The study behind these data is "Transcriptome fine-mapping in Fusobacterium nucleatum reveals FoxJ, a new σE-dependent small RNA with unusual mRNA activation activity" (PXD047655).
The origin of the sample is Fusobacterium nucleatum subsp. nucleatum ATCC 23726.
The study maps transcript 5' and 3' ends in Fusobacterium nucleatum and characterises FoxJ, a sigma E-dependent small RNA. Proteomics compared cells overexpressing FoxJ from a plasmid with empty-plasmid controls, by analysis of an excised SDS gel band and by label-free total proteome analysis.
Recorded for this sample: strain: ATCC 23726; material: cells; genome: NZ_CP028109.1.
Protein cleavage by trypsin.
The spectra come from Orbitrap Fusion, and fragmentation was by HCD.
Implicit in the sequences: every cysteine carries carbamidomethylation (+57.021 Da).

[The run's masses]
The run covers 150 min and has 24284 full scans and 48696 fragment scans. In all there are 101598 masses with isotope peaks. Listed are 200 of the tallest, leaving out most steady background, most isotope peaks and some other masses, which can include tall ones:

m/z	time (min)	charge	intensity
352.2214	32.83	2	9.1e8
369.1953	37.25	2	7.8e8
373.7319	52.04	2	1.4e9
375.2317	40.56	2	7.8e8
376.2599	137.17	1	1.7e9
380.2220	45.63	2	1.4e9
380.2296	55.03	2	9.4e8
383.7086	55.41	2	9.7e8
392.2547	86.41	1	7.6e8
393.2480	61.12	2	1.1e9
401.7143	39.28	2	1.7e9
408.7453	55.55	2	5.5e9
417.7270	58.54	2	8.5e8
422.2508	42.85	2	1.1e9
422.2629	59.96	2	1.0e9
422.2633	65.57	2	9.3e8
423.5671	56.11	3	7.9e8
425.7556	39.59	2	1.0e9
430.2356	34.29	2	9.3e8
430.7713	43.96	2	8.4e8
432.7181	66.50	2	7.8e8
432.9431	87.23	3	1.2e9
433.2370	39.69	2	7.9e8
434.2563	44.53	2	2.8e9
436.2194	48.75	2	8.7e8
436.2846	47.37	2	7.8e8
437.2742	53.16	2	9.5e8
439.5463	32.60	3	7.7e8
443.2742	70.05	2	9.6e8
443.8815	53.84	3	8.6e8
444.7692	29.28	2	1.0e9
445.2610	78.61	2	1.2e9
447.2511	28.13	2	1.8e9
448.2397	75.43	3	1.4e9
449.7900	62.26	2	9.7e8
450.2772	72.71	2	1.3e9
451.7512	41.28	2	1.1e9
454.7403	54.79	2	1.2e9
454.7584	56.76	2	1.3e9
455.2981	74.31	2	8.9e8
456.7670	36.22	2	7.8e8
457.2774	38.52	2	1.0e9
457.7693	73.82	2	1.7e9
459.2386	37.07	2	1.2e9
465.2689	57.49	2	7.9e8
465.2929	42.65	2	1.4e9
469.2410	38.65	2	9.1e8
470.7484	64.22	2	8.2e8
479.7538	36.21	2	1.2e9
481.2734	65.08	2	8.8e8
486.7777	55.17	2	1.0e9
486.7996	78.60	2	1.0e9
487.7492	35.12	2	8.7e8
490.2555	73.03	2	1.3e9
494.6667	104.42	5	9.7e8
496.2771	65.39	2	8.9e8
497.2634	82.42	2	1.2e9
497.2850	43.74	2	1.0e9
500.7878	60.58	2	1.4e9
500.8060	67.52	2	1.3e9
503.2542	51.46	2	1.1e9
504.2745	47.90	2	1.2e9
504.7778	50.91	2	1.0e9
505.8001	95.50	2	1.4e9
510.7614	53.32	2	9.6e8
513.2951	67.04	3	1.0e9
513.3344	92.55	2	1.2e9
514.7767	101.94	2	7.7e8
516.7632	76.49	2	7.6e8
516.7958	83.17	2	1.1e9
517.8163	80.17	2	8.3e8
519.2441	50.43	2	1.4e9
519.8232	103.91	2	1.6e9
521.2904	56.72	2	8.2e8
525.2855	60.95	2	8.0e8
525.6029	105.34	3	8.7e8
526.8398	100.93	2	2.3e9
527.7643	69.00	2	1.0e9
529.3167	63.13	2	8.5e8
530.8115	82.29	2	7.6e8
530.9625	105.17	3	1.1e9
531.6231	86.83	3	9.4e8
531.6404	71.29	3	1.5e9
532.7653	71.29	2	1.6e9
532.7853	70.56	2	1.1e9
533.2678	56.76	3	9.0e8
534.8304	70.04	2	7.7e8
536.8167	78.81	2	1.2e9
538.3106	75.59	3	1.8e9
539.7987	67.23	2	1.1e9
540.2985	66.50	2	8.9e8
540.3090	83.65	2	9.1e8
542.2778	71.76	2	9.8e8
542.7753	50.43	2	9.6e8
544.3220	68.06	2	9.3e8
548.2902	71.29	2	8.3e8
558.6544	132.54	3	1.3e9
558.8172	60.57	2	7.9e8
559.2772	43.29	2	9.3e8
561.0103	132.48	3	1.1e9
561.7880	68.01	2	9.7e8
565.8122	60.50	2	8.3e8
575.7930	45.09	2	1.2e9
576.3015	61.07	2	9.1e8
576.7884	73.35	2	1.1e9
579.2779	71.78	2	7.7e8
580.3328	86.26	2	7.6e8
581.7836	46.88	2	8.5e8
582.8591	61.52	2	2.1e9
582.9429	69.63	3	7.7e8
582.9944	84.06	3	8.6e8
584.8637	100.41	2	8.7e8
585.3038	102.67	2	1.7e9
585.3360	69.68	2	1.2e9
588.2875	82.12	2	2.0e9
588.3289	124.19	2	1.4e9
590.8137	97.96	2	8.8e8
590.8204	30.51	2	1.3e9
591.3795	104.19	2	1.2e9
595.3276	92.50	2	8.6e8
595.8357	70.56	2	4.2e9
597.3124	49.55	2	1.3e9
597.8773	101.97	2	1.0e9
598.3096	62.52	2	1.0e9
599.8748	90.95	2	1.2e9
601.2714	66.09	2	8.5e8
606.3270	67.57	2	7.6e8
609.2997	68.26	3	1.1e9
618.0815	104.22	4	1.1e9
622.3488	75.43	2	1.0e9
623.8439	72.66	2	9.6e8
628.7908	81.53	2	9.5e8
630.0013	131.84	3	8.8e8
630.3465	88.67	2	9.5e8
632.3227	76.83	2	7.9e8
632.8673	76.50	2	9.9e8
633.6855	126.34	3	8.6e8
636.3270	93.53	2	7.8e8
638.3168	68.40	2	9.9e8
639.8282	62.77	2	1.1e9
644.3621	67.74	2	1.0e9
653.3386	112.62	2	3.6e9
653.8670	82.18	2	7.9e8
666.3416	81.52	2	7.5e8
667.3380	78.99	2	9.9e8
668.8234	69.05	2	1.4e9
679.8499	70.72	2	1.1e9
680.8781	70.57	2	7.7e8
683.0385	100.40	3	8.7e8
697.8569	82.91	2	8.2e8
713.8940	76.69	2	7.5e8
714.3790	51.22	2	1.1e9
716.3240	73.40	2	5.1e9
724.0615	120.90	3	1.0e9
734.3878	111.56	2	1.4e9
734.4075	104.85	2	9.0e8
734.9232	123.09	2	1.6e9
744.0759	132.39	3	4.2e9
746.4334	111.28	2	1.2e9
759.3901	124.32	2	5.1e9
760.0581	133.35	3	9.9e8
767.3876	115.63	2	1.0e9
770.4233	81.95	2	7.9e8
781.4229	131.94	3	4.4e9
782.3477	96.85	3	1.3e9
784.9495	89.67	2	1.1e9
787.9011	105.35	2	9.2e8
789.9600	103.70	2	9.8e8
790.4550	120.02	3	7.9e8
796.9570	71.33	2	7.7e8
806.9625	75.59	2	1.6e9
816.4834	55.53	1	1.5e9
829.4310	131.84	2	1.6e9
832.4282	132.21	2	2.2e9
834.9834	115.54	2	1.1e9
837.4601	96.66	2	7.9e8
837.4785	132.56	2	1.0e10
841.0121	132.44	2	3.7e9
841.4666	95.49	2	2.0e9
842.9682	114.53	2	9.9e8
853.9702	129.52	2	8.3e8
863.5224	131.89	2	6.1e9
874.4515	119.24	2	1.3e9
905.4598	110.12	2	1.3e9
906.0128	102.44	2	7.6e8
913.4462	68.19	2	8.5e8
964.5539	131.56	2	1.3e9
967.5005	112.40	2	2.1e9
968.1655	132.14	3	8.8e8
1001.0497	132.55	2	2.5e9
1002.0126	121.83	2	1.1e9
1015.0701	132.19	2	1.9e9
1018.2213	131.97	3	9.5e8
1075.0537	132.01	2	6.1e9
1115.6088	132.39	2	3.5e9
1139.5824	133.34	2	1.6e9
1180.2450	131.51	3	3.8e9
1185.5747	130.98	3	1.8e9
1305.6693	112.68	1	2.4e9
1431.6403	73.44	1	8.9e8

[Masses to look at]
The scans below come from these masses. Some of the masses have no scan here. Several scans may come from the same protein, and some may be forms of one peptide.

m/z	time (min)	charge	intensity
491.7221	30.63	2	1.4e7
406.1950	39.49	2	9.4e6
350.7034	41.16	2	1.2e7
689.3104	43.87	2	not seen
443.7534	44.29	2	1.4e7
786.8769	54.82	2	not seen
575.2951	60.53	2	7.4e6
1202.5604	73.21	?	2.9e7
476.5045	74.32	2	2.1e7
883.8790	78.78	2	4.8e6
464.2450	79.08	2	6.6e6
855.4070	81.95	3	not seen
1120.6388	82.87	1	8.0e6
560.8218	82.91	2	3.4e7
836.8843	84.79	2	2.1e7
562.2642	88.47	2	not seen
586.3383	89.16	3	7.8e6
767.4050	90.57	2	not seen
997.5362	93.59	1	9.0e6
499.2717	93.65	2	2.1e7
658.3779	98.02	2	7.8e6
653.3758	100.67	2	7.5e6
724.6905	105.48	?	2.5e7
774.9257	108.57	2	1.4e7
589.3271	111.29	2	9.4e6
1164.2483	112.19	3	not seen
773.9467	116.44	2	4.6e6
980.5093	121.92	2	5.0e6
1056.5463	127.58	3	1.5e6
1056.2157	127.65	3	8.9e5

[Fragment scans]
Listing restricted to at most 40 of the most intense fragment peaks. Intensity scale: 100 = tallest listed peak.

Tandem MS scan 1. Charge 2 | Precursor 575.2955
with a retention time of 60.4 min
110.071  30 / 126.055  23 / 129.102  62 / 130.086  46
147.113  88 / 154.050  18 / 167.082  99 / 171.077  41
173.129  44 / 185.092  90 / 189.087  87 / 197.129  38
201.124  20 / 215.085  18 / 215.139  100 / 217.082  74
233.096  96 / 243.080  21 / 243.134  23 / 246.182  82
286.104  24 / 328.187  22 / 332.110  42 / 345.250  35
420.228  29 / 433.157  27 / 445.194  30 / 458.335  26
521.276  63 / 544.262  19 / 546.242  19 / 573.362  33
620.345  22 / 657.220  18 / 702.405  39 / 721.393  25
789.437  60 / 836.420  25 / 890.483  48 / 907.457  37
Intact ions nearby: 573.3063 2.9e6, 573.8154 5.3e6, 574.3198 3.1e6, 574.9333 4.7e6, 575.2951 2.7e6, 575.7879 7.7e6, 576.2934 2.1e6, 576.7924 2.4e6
Top candidate: ELADTVTCIK
Reliability: 0.99
Source protein: ABC transporter, ATP-binding protein (HMPREF0397_1685, D5REQ0)
What each peak is:
y1-18: 129.102
y1-17: 130.086
y1: 147.113
a2: 215.139
b2: 243.134
y3: 420.228
y4: 521.276
y5: 620.345
y6: 721.393
y7: 836.420
y8: 907.457
Likely interfering peptide: EMTSEDLVVK, 2+, precursor 575.79. Ions: y2 246.182, y3 345.250, y4 458.335, y5 573.362, y6 702.405, y7 789.437, y8 890.483

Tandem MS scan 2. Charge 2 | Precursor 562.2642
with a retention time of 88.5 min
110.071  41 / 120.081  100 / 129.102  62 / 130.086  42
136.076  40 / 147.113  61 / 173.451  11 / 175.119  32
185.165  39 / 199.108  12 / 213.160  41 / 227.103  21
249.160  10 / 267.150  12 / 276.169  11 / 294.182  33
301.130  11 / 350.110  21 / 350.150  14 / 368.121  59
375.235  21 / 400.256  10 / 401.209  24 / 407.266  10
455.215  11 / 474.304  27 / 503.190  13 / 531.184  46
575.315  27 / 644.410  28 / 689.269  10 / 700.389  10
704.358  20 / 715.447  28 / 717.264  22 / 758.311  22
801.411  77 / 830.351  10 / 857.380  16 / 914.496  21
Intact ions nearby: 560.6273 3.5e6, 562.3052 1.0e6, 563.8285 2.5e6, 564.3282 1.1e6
Top candidate: DDHYWLFK
Reliability: 0.99
Source protein: Thiamine biosynthesis protein (HMPREF0397_0208, D5RAH3)
What each peak is:
imm H: 110.071
imm F: 120.081
y1-18: 129.102
y1-17: 130.086
imm Y: 136.076
y1: 147.113
y2-18: 276.169
y2: 294.182
int HY: 301.130
b3-18: 350.110
int YW: 350.150
b3: 368.121
y3: 407.266
a4: 503.190
b4: 531.184
a5: 689.269
b5: 717.264
b6: 830.351

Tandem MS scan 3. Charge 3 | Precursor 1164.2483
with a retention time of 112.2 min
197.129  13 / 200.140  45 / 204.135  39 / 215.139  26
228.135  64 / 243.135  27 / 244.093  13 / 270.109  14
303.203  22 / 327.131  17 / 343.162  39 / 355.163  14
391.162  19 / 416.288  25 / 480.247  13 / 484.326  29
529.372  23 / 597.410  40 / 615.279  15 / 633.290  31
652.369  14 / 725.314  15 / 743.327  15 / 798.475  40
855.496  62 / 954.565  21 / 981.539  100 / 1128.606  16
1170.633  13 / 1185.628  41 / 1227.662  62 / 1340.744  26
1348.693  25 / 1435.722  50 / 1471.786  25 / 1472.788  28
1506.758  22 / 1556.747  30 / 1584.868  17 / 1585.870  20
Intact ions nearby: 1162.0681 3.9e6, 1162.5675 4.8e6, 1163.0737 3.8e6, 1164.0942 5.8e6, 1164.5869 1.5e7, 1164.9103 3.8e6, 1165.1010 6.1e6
Top candidate: NLDFYIQSSEVPGPHIIANTNLTDEEIDFAK
Reliability: 0.35
Source protein: Thiamine biosynthesis protein (HMPREF0397_0208, D5RAH3), if the peptide is right
What each peak is:
a2: 200.140
b2: 228.135
b3: 343.162
y4: 480.247
Likely interfering peptide: NLDENGVIM[Oxidation]VGSEVGPGDILVGK, 2+, precursor 1164.59. Ions: y2 204.135, y3 303.203, y4 416.288, y5 529.372, y8 798.475, y9 855.496, y10 954.565, y12 1170.633, y13 1227.662

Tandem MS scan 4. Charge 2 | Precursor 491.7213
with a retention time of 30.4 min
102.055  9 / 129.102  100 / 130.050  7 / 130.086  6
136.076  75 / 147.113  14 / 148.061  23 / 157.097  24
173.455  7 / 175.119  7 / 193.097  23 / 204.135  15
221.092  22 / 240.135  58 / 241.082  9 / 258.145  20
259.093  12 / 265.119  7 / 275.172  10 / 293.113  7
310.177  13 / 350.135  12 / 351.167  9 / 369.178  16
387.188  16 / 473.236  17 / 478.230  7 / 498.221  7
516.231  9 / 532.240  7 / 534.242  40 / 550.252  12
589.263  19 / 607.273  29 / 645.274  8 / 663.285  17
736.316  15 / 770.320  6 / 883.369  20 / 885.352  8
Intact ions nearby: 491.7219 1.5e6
Top candidate: VGYEKEEE
Reliability: 0.99
Source protein: DNA-directed RNA polymerase subunit omega (rpoZ, D5RF59)
What each peak is:
imm E: 102.055
a2: 129.102
y1-18: 130.050
imm Y: 136.076
y1: 148.061
b2: 157.097
int GY-28: 193.097
int GY: 221.092
int EK-18: 240.135
int EK: 258.145
y2-18: 259.093
int YE-28: 265.119
int YE: 293.113
int GYE: 350.135
int EKE-18: 369.178
int EKE: 387.188
int GYEK: 478.230
y4-18: 516.231
y4: 534.242
int YEKE: 550.252
y5-18: 645.274
y5: 663.285
y7: 883.369

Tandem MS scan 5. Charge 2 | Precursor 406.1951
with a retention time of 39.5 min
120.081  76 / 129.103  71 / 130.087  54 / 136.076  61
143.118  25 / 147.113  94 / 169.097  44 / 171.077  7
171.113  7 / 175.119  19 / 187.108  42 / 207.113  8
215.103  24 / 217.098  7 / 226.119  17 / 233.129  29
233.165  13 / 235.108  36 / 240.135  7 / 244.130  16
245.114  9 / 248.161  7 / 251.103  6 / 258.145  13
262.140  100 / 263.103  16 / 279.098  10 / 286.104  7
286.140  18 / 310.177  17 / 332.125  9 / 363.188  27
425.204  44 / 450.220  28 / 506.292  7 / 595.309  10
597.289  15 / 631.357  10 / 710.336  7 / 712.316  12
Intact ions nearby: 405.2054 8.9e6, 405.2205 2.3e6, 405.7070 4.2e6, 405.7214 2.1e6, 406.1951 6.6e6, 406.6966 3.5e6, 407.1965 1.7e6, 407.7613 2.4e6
Top candidate: VDFSTDK
Reliability: 0.99
Source protein: Efflux transporter, RND family, MFP subunit (HMPREF0397_1743, D5REV8)
What each peak is:
imm F: 120.081
y1-18: 129.103
y1-17: 130.087
y1: 147.113
a2: 187.108
int FS-28: 207.113
b2: 215.103
y4-17^2: 217.098
int FS: 235.108
y2-18: 244.130
y2-17: 245.114
y2: 262.140
int DF: 263.103
y3: 363.188
y4: 450.220
y5: 597.289
y6: 712.316

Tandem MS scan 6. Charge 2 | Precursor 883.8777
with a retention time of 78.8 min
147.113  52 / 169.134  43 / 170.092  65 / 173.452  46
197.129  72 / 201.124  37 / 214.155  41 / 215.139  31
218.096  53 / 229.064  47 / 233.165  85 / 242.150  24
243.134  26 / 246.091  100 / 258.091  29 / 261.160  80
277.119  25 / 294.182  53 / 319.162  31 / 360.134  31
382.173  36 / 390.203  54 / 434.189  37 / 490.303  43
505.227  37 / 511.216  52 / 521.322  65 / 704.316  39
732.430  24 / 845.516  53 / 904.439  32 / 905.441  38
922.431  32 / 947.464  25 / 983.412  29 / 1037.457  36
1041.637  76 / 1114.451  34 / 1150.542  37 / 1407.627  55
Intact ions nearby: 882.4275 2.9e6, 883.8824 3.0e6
Top candidate: NMNPCIDCHSLMFK
Reliability: 0.99
Source protein: Thiamine biosynthesis protein (HMPREF0397_0208, D5RAH3)
What each peak is:
y1: 147.113
a2: 218.096
b2-17: 229.064
b2: 246.091
y2: 294.182
b3: 360.134
y11^2: 704.316
y7: 922.431
y8: 1037.457
y9: 1150.542
y11: 1407.627

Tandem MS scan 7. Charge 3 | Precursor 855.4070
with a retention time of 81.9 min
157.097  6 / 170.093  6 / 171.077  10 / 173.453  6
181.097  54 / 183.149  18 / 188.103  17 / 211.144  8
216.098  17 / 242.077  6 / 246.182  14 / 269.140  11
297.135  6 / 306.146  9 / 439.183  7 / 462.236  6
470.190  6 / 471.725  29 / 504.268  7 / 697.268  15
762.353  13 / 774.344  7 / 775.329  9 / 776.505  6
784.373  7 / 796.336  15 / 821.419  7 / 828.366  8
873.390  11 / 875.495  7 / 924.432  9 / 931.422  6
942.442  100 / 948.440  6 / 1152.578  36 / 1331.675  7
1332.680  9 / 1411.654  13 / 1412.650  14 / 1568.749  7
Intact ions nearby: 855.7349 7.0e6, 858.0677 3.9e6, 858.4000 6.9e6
Top candidate: unidentified

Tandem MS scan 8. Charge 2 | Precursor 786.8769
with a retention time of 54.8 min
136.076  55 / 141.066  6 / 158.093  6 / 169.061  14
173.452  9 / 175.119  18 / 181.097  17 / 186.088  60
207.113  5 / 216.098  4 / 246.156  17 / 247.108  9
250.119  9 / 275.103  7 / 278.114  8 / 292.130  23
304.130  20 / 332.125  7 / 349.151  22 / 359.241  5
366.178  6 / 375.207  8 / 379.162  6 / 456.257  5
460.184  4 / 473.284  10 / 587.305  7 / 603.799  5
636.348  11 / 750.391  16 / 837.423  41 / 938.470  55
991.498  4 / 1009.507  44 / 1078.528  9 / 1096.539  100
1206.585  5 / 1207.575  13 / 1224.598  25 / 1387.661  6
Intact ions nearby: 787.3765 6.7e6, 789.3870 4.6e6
Top candidate: ANYQSATSNYNIAR
Reliability: 0.99
Source protein: Efflux transporter, RND family, MFP subunit (HMPREF0397_1743, D5REV8)
What each peak is:
imm Y: 136.076
a2: 158.093
b2-17: 169.061
y1: 175.119
b2: 186.088
int QS: 216.098
y2: 246.156
int NY-28: 250.119
int NY: 278.114
int YQ: 292.130
b3-17: 332.125
b3: 349.151
y3: 359.241
int YQS: 379.162
y4-17: 456.257
b4-17: 460.184
y4: 473.284
y11-18^2: 603.799
y5: 636.348
y6: 750.391
y7: 837.423
y8: 938.470
y9-18: 991.498
y9: 1009.507
y10-18: 1078.528
y10: 1096.539
y11-18: 1206.585
y11-17: 1207.575
y11: 1224.598
y12: 1387.661

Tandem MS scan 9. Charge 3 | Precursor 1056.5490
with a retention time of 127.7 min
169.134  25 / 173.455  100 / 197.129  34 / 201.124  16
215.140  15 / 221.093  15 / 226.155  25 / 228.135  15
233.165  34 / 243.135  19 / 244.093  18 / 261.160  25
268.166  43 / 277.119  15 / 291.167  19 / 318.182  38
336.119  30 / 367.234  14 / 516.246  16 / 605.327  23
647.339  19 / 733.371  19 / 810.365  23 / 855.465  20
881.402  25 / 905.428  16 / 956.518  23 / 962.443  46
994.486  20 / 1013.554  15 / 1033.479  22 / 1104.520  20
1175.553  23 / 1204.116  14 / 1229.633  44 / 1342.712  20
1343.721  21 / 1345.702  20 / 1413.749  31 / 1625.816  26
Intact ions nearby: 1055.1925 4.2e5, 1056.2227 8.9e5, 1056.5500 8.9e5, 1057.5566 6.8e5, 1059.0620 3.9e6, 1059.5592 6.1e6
Top candidate: FLGLSEIPKPDDAADALAICITHINSLGSK as its M+1 isotope
Reliability: 0.60
Source protein: Crossover junction endodeoxyribonuclease RuvC (ruvC, Q8RGS0), if the peptide is right
What each peak is:
a2: 233.165
b2: 261.160
y3: 291.167
b3: 318.182
y6: 605.327
b6: 647.339
y8: 855.465
y9: 956.518
y23^2: 1204.116
y11: 1229.633
y12: 1342.712
y12 iso1: 1343.721
y13: 1413.749

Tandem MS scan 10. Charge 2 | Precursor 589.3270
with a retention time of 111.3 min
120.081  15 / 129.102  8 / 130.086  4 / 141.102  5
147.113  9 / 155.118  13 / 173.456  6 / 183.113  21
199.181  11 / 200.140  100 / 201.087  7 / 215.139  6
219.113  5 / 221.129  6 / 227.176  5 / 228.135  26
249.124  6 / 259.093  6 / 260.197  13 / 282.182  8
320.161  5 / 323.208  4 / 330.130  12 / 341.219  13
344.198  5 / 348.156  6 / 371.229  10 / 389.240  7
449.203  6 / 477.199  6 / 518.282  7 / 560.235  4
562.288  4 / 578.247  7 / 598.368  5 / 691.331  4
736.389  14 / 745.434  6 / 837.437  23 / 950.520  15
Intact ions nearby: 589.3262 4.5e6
Top candidate: NLLTFAEELK
Reliability: 0.99
Source protein: Alanine racemase domain protein (HMPREF0397_0197, D5RAG2)
What each peak is:
imm F: 120.081
y1-18: 129.102
y1-17: 130.086
y1: 147.113
int LL-28: 199.181
a2: 200.140
int AE: 201.087
int LT: 215.139
int FA: 219.113
int TF-28: 221.129
int LL: 227.176
b2: 228.135
int TF: 249.124
int EE: 259.093
y2: 260.197
int TFA: 320.161
b3-18: 323.208
int AEE: 330.130
b3: 341.219
int FAE: 348.156
y3-18: 371.229
y3: 389.240
int TFAE: 449.203
int FAEE: 477.199
y4: 518.282
y6: 736.389
y7: 837.437
y8: 950.520

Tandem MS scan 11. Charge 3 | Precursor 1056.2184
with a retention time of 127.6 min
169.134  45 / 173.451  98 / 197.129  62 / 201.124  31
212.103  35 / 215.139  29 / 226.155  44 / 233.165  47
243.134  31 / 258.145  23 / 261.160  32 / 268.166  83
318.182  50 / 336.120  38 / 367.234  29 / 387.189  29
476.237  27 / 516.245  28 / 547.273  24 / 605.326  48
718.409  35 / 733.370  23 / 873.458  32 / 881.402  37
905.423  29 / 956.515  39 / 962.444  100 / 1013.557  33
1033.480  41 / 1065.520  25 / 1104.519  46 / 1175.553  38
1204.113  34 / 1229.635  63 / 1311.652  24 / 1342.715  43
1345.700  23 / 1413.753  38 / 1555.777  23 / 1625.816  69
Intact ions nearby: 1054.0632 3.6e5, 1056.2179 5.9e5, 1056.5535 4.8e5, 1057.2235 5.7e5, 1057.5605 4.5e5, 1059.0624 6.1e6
Top candidate: FLGLSEIPKPDDAADALAICITHINSLGSK
Reliability: 0.90
Source protein: Crossover junction endodeoxyribonuclease RuvC (ruvC, Q8RGS0)
What each peak is:
a2: 233.165
int GLS: 258.145
b2: 261.160
b3: 318.182
int GLSE: 387.189
y6: 605.326
y7: 718.409
y9: 956.515
y23^2: 1204.113
y11: 1229.635
y12: 1342.715
y13: 1413.753

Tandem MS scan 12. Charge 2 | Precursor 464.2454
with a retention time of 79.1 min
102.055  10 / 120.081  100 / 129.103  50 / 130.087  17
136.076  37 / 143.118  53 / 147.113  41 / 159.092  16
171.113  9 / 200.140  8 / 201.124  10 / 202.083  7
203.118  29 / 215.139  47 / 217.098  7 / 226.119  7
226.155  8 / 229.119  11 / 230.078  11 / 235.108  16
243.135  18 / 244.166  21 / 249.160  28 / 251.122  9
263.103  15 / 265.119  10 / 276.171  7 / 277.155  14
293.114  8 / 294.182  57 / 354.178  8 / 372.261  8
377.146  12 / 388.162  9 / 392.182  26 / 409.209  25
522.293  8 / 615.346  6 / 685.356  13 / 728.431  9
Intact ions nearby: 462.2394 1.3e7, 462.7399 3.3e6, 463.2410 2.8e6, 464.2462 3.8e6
Top candidate: LEYIDFK
Reliability: 0.99
Source protein: Thiamine biosynthesis protein (HMPREF0397_0208, D5RAH3)
What each peak is:
imm E: 102.055
imm F: 120.081
y1-18: 129.103
y1-17: 130.087
imm Y: 136.076
y1: 147.113
int ID-28: 201.124
a2: 215.139
int ID: 229.119
int DF-28: 235.108
b2: 243.135
int DF: 263.103
int EY-28: 265.119
y2-18: 276.171
y2-17: 277.155
int EY: 293.114
y2: 294.182
y3-17: 392.182
y3: 409.209
y4: 522.293
y5: 685.356

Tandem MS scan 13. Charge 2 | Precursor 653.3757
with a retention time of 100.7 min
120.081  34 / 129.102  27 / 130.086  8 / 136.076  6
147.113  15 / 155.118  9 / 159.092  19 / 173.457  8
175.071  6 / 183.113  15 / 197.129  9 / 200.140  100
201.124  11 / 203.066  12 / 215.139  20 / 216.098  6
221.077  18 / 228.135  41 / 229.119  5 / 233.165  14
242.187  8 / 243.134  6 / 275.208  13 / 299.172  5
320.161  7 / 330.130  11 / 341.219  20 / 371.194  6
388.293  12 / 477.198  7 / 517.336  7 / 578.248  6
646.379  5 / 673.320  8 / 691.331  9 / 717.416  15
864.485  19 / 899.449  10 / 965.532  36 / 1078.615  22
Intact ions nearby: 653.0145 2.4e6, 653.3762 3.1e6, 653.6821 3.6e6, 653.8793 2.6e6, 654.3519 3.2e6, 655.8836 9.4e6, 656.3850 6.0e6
Relative to scan 10, this peptide measures about 128.10 Da heavier. The peaks in common include scan 10's b2, b3 and y1. Moved by the same mass: scan 10's y2 to 388.293 (y3 here), y3 to 517.336 (y4 here), y4 to 646.379 (y5 here), y6 to 864.485 (y7 here), y7 to 965.532 (y8 here).
Top candidate: NLLTFAEELKK
Reliability: 0.99
Source protein: Alanine racemase domain protein (HMPREF0397_0197, D5RAG2)
What each peak is:
imm F: 120.081
y1-18: 129.102
y1-17: 130.086
y1: 147.113
int LT-18: 197.129
a2: 200.140
int LT: 215.139
b2: 228.135
int LK: 242.187
int EL: 243.134
y2: 275.208
int TFA: 320.161
int AEE: 330.130
b3: 341.219
y3: 388.293
int FAEE: 477.198
y4: 517.336
y5: 646.379
y6: 717.416
y7: 864.485
y8: 965.532
y9: 1078.615

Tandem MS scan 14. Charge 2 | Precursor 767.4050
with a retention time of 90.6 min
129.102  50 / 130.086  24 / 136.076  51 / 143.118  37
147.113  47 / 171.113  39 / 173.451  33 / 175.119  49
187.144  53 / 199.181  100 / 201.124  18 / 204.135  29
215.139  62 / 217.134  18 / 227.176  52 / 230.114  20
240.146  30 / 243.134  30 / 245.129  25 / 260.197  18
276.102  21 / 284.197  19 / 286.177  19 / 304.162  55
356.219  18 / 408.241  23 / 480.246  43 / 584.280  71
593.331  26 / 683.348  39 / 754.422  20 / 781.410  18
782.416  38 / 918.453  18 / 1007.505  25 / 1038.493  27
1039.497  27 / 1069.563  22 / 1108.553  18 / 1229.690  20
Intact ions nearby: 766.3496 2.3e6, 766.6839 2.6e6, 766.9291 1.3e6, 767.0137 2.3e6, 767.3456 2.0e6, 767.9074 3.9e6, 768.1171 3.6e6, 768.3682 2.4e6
Top candidate: GLFGLQNNDSVEIK
Reliability: 0.65
Source protein: Efflux transporter, RND family, MFP subunit (HMPREF0397_1743, D5REV8), if the peptide is right
What each peak is:
y1-18: 129.102
y1-17: 130.086
a2: 143.118
y1: 147.113
b2: 171.113
y2: 260.197
y8: 918.453

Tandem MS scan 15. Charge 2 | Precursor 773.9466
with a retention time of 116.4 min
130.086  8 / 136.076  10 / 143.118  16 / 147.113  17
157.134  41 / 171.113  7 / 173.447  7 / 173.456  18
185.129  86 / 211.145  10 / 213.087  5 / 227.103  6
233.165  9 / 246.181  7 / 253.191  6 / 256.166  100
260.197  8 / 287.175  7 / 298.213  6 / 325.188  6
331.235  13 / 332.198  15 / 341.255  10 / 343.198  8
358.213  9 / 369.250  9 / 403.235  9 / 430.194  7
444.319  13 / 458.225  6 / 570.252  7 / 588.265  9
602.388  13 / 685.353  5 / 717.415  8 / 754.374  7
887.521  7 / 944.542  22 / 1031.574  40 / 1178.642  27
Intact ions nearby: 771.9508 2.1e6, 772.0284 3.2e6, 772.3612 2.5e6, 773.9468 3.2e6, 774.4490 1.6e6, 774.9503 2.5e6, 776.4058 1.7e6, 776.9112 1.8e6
Top candidate: ALALFSGGLDSALAIK
Reliability: 0.99
Source protein: Thiamine biosynthesis protein (HMPREF0397_0208, D5RAH3)
What each peak is:
y1-17: 130.086
int GL-28: 143.118
y1: 147.113
a2: 157.134
int GL: 171.113
b2: 185.129
b3: 256.166
y2: 260.197
int LAL: 298.213
y3: 331.235
int ALF: 332.198
a4: 341.255
int SALA: 343.198
b4: 369.250
y4: 444.319
y6: 602.388
y7: 717.415
y9: 887.521
y10: 944.542
y11: 1031.574
y12: 1178.642

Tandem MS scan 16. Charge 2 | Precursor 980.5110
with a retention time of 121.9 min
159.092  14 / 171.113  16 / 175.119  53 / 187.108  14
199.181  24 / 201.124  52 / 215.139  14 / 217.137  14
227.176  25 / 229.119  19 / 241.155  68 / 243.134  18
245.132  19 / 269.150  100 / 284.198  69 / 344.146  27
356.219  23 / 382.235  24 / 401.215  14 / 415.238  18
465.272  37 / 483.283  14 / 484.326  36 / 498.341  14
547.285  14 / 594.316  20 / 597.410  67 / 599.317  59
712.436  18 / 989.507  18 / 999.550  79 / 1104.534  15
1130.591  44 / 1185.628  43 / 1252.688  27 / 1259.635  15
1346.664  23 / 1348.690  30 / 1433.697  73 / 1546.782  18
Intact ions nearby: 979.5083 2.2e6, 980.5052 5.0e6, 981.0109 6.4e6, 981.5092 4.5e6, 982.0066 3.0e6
Top candidate: no confident match
A peptide near this m/z would explain some peaks: GIIMISSEMPELLGVTDR, 2+, precursor 981.01. Ions: b2 171.113, y1 175.119, b3 284.198, b4 415.238, y5 547.285, y9 999.550, y10 1130.591, y11 1259.635, y12 1346.664, y13 1433.697, y14 1546.782

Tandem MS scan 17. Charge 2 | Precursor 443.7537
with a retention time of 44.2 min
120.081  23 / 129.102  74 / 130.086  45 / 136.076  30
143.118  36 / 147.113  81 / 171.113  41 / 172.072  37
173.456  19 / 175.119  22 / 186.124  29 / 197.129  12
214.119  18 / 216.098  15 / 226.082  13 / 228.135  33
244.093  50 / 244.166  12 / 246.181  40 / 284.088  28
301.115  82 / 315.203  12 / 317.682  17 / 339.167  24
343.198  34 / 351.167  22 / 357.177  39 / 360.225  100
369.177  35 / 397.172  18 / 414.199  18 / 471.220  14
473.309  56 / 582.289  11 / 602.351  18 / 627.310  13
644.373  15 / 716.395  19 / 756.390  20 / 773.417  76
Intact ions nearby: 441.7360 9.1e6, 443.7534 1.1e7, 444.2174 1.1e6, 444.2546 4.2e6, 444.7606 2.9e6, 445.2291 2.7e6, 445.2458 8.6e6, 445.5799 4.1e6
Top candidate: LGNEINVK
Reliability: 0.99
Source protein: Efflux transporter, RND family, MFP subunit (HMPREF0397_1743, D5REV8)
What each peak is:
y1-18: 129.102
y1-17: 130.086
a2: 143.118
y1: 147.113
b2: 171.113
int GN: 172.072
int NV-28: 186.124
int NV: 214.119
int NE-28: 216.098
int NE-18: 226.082
int IN: 228.135
int NE: 244.093
y2: 246.181
int GNE: 301.115
int NEI-18: 339.167
y3-17: 343.198
int NEI: 357.177
y3: 360.225
b4-17: 397.172
b4: 414.199
int NEIN: 471.220
y4: 473.309
y5: 602.351
y6: 716.395
y7-17: 756.390
y7: 773.417

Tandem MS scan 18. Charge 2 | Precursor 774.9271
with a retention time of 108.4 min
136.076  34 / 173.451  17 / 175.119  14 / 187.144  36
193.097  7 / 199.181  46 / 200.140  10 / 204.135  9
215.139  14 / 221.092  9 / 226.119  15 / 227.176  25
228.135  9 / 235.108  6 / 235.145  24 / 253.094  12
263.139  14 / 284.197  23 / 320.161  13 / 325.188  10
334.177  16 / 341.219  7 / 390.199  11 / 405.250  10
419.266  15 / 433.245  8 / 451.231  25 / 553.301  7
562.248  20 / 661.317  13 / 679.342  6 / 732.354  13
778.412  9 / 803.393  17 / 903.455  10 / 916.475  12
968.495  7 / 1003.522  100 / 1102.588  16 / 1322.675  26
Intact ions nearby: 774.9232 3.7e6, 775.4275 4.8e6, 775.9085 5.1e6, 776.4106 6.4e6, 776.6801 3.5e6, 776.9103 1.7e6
Top candidate: IIGYVPQVLDFER
Reliability: 0.99
Source protein: ABC transporter, ATP-binding protein (HMPREF0397_1685, D5REQ0)
What each peak is:
imm Y: 136.076
y1: 175.119
int GY-28: 193.097
a2: 199.181
int QV-28: 200.140
int GY: 221.092
int PQ: 226.119
b2: 227.176
int QV: 228.135
int YV-28: 235.145
int YV: 263.139
b3: 284.197
int GYV: 320.161
int VPQ: 325.188
int IGY: 334.177
int QVL: 341.219
int IGYV: 433.245
y3: 451.231
int PQVLD: 553.301
y5: 679.342
y6: 778.412
y8: 1003.522
y9: 1102.588
y11: 1322.675
Likely interfering peptide: TISFSVLAAVGDGEGK, 2+, precursor 775.91. Ions: y2 204.135, b2 215.139, y4 390.199, y6 562.248, y7 661.317, y8 732.354, y9 803.393, y10 916.475

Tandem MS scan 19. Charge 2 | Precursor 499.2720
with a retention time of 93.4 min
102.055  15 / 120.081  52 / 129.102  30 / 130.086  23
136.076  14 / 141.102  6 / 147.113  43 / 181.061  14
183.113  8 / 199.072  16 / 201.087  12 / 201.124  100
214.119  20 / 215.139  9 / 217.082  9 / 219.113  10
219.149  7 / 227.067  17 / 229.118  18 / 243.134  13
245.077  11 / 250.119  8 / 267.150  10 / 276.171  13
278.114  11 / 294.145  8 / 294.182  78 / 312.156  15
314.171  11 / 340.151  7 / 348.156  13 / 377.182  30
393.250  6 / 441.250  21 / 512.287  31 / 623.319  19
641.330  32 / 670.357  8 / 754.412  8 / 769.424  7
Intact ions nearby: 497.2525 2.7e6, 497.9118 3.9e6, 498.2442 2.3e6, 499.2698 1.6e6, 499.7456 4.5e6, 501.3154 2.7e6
Top candidate: DLVNYVFK
Reliability: 0.99
Source protein: Efflux transporter, RND family, MFP subunit (HMPREF0397_1743, D5REV8)
What each peak is:
imm F: 120.081
y1-18: 129.102
y1-17: 130.086
imm Y: 136.076
y1: 147.113
a2: 201.124
int VN: 214.119
b2: 229.118
int NY-28: 250.119
y2-18: 276.171
int NY: 278.114
y2: 294.182
int VNY: 377.182
y3: 393.250
y5: 670.357
y6: 769.424
Likely interfering peptide: EDIEAFFK, 2+, precursor 499.75. Ions: b2 245.077, y3 441.250, y4 512.287, y5 641.330, y6 754.412

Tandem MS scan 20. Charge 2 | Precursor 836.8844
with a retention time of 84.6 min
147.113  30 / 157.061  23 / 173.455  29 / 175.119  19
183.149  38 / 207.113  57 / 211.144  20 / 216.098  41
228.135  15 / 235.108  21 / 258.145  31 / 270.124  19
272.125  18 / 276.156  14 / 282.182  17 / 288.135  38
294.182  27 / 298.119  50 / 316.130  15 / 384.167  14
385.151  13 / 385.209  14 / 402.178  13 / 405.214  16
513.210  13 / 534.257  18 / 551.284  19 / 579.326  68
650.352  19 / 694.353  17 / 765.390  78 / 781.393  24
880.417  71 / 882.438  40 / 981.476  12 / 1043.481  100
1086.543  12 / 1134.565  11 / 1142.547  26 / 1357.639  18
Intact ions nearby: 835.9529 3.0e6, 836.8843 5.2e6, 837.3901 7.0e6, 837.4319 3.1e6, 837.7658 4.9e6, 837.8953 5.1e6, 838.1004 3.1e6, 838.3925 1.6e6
Top candidate: no confident match

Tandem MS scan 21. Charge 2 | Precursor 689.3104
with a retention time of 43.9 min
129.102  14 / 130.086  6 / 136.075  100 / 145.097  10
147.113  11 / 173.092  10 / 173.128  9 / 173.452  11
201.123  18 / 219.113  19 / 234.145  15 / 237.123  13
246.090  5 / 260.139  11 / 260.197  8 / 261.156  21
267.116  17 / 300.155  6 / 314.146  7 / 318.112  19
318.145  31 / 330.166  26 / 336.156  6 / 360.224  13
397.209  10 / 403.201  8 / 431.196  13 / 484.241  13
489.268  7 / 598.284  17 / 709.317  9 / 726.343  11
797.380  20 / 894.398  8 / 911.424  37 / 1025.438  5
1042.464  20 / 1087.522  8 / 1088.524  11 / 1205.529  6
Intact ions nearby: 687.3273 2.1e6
Top candidate: ATYMNAQNSYSK
Reliability: 0.99
Source protein: Efflux transporter, RND family, MFP subunit (HMPREF0397_1743, D5REV8)
What each peak is:
y1-18: 129.102
y1-17: 130.086
imm Y: 136.075
a2: 145.097
y1: 147.113
b2: 173.092
y2: 234.145
int MN: 246.090
int NAQ: 314.146
b3-18: 318.145
b3: 336.156
y3: 397.209
y4: 484.241
y5: 598.284
y6-17: 709.317
y6: 726.343
y7: 797.380
y8-17: 894.398
y8: 911.424
y9-17: 1025.438
y9: 1042.464
y10: 1205.529

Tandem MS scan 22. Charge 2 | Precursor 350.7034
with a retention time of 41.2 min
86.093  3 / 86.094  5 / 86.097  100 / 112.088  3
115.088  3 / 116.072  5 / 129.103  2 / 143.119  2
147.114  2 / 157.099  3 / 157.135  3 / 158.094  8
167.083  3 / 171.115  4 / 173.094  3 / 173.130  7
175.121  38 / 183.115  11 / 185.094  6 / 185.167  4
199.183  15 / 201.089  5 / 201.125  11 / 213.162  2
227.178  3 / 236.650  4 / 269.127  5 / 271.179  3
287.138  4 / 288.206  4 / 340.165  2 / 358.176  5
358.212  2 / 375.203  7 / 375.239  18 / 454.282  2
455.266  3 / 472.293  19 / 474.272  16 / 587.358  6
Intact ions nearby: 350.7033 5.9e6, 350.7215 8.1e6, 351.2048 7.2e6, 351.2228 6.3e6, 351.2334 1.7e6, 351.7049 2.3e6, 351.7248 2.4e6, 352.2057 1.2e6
Top candidate: GVSVNPK
Reliability: 0.75
Source protein: Outer membrane autotransporter barrel domain protein (HMPREF3221_00079, A0A133PE80), if the peptide is right
What each peak is:
a2: 129.103
y1: 147.114
b2: 157.099
y3: 358.212

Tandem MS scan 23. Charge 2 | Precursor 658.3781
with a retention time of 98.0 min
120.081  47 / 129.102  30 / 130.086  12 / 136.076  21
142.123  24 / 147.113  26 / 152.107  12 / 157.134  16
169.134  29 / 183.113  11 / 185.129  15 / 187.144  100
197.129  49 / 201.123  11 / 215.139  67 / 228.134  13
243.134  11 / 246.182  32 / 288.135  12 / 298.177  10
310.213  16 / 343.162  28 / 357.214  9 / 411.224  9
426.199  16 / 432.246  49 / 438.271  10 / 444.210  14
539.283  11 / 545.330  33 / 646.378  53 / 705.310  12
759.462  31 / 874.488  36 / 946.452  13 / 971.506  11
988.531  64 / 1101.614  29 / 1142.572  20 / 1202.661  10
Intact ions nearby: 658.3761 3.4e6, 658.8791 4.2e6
Top candidate: LTLNDLTLGEVK
Reliability: 0.99
Source protein: Pseudouridine synthase (rsuA, D5RBM4)
What each peak is:
y1-18: 129.102
y1-17: 130.086
y1: 147.113
a2: 187.144
b2-18: 197.129
b2: 215.139
int LN: 228.134
y2: 246.182
b3-18: 310.213
int LND: 343.162
y3-18: 357.214
y4: 432.246
int TLND: 444.210
b5-18: 539.283
y5: 545.330
y6: 646.378
y7: 759.462
y8: 874.488
y9-17: 971.506
y9: 988.531
y10: 1101.614
y11: 1202.661

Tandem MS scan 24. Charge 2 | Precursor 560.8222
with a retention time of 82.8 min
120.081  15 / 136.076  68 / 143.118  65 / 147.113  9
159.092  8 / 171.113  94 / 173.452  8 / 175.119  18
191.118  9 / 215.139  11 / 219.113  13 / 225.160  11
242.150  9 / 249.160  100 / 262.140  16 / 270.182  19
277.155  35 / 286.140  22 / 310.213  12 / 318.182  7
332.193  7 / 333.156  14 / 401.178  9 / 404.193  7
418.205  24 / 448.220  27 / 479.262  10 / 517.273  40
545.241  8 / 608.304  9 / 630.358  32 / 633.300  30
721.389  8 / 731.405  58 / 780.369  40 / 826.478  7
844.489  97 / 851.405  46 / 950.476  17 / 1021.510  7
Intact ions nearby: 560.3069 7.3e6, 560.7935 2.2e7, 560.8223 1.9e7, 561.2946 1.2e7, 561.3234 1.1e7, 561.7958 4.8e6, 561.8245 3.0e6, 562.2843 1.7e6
Top candidate: YILTIVGGER
Reliability: 0.99
Source protein: DNA-directed RNA polymerase subunit omega (rpoZ, D5RF59)
What each peak is:
imm Y: 136.076
y1: 175.119
int LT: 215.139
a2: 249.160
b2: 277.155
y4-17: 401.178
y4: 418.205
y5: 517.273
y6: 630.358
y7: 731.405
y8-18: 826.478
y8: 844.489
Likely interfering peptide: VAVAFANWDK, 2+, precursor 560.79. Ions: y1 147.113, b2 171.113, y2 262.140, b3 270.182, y3 448.220, y5 633.300, y6 780.369, y7 851.405, y8 950.476, y9 1021.510

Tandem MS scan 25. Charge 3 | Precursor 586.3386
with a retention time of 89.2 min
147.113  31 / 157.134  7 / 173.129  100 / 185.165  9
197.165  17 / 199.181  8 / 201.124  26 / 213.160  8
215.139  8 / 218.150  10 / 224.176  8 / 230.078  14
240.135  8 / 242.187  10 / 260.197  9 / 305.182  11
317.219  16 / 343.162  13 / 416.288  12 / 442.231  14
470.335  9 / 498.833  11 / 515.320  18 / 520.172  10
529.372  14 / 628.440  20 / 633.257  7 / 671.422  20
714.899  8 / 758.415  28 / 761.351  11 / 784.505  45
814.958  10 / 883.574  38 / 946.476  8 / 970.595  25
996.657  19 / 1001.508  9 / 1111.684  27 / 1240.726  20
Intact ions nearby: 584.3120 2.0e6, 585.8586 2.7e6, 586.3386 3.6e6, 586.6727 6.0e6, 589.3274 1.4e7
Top candidate: KLSGMEDLVLRPLSAK
Reliability: 0.99
Source protein: Thiamine biosynthesis protein (HMPREF0397_0208, D5RAH3)
What each peak is:
y1: 147.113
int LV-28: 185.165
y2-17: 201.124
int LV: 213.160
y2: 218.150
b2-18: 224.176
b2: 242.187
y3: 305.182
y9^2: 498.833
y5: 515.320
y6: 671.422
y13^2: 714.899
y14^2: 758.415
b7: 761.351
y7: 784.505
y15^2: 814.958
y8: 883.574
y9: 996.657
y10: 1111.684
y11: 1240.726
Likely interfering peptide: TVDNIVLVGIK, 2+, precursor 585.86. Ions: y2 260.197, y3 317.219, y4 416.288, y5 529.372, y6 628.440, y9 970.595

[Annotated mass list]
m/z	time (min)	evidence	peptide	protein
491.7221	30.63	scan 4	VGYEKEEE	rpoZ
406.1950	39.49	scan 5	VDFSTDK	Efflux transporter, RND family, MFP subunit (D5REV8)
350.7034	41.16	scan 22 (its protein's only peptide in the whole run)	GVSVNPK (uncertain)	Outer membrane autotransporter barrel domain protein (A0A133PE80), if the peptide is right (rests on one peptide)
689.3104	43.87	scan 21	ATYMNAQNSYSK	Efflux transporter, RND family, MFP subunit (D5REV8)
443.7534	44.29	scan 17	LGNEINVK	Efflux transporter, RND family, MFP subunit (D5REV8)
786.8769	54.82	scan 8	ANYQSATSNYNIAR	Efflux transporter, RND family, MFP subunit (D5REV8)
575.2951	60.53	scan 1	ELADTVTCIK	ABC transporter, ATP-binding protein (D5REQ0)
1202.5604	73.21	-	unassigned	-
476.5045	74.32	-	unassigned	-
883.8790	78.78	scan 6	NMNPCIDCHSLMFK	Thiamine biosynthesis protein (D5RAH3)
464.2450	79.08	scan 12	LEYIDFK	Thiamine biosynthesis protein (D5RAH3)
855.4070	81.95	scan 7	unassigned	-
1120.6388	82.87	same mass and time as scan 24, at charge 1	YILTIVGGER	rpoZ
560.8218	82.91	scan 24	YILTIVGGER	rpoZ
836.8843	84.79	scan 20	unassigned	-
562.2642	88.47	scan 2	DDHYWLFK	Thiamine biosynthesis protein (D5RAH3)
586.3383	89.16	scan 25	KLSGMEDLVLRPLSAK	Thiamine biosynthesis protein (D5RAH3)
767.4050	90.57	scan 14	GLFGLQNNDSVEIK (uncertain)	Efflux transporter, RND family, MFP subunit (D5REV8), if the peptide is right
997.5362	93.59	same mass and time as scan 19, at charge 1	DLVNYVFK	Efflux transporter, RND family, MFP subunit (D5REV8)
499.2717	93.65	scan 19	DLVNYVFK	Efflux transporter, RND family, MFP subunit (D5REV8)
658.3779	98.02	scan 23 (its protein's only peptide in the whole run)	LTLNDLTLGEVK	rsuA (rests on one peptide)
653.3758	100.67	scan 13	NLLTFAEELKK	Alanine racemase domain protein (D5RAG2)
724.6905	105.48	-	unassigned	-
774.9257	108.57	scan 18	IIGYVPQVLDFER	ABC transporter, ATP-binding protein (D5REQ0)
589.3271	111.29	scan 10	NLLTFAEELK	Alanine racemase domain protein (D5RAG2)
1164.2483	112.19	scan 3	NLDFYIQSSEVPGPHIIANTNLTDEEIDFAK (only a guess)	Thiamine biosynthesis protein (D5RAH3), if the peptide is right
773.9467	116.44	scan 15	ALALFSGGLDSALAIK	Thiamine biosynthesis protein (D5RAH3)
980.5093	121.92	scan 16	unassigned	-
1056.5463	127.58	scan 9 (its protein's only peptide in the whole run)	FLGLSEIPKPDDAADALAICITHINSLGSK as its M+1 isotope (uncertain)	ruvC, if the peptide is right (rests on one peptide)
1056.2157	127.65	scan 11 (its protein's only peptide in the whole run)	FLGLSEIPKPDDAADALAICITHINSLGSK	ruvC (rests on one peptide)

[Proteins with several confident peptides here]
- Scans 1 and 18: 2 peptides of ABC transporter, ATP-binding protein (HMPREF0397_1685, D5REQ0). These scans cover residues 70-82 and 197-206 of its 229 residues.
- Scans 2, 6, 12, 15 and 25: 5 peptides of Thiamine biosynthesis protein (HMPREF0397_0208, D5RAH3). These scans cover residues 6-21, 58-64, 81-94, 131-146 and 216-223 of its 333 residues. Scan 3 may belong here too.
- Scans 4 and 24: 2 peptides of DNA-directed RNA polymerase subunit omega (rpoZ, D5RF59). These scans cover residues 18-27 and 67-74 of its 74 residues.
- Scans 5, 8, 17, 19 and 21: 5 peptides of Efflux transporter, RND family, MFP subunit (HMPREF0397_1743, D5REV8). These scans cover residues 72-78, 116-129, 168-179, 232-239 and 307-314 of its 370 residues. Scan 14 may belong here too.
- Scans 10 and 13: 2 peptides of Alanine racemase domain protein (HMPREF0397_0197, D5RAG2). These scans cover residues 146-156 of its 369 residues.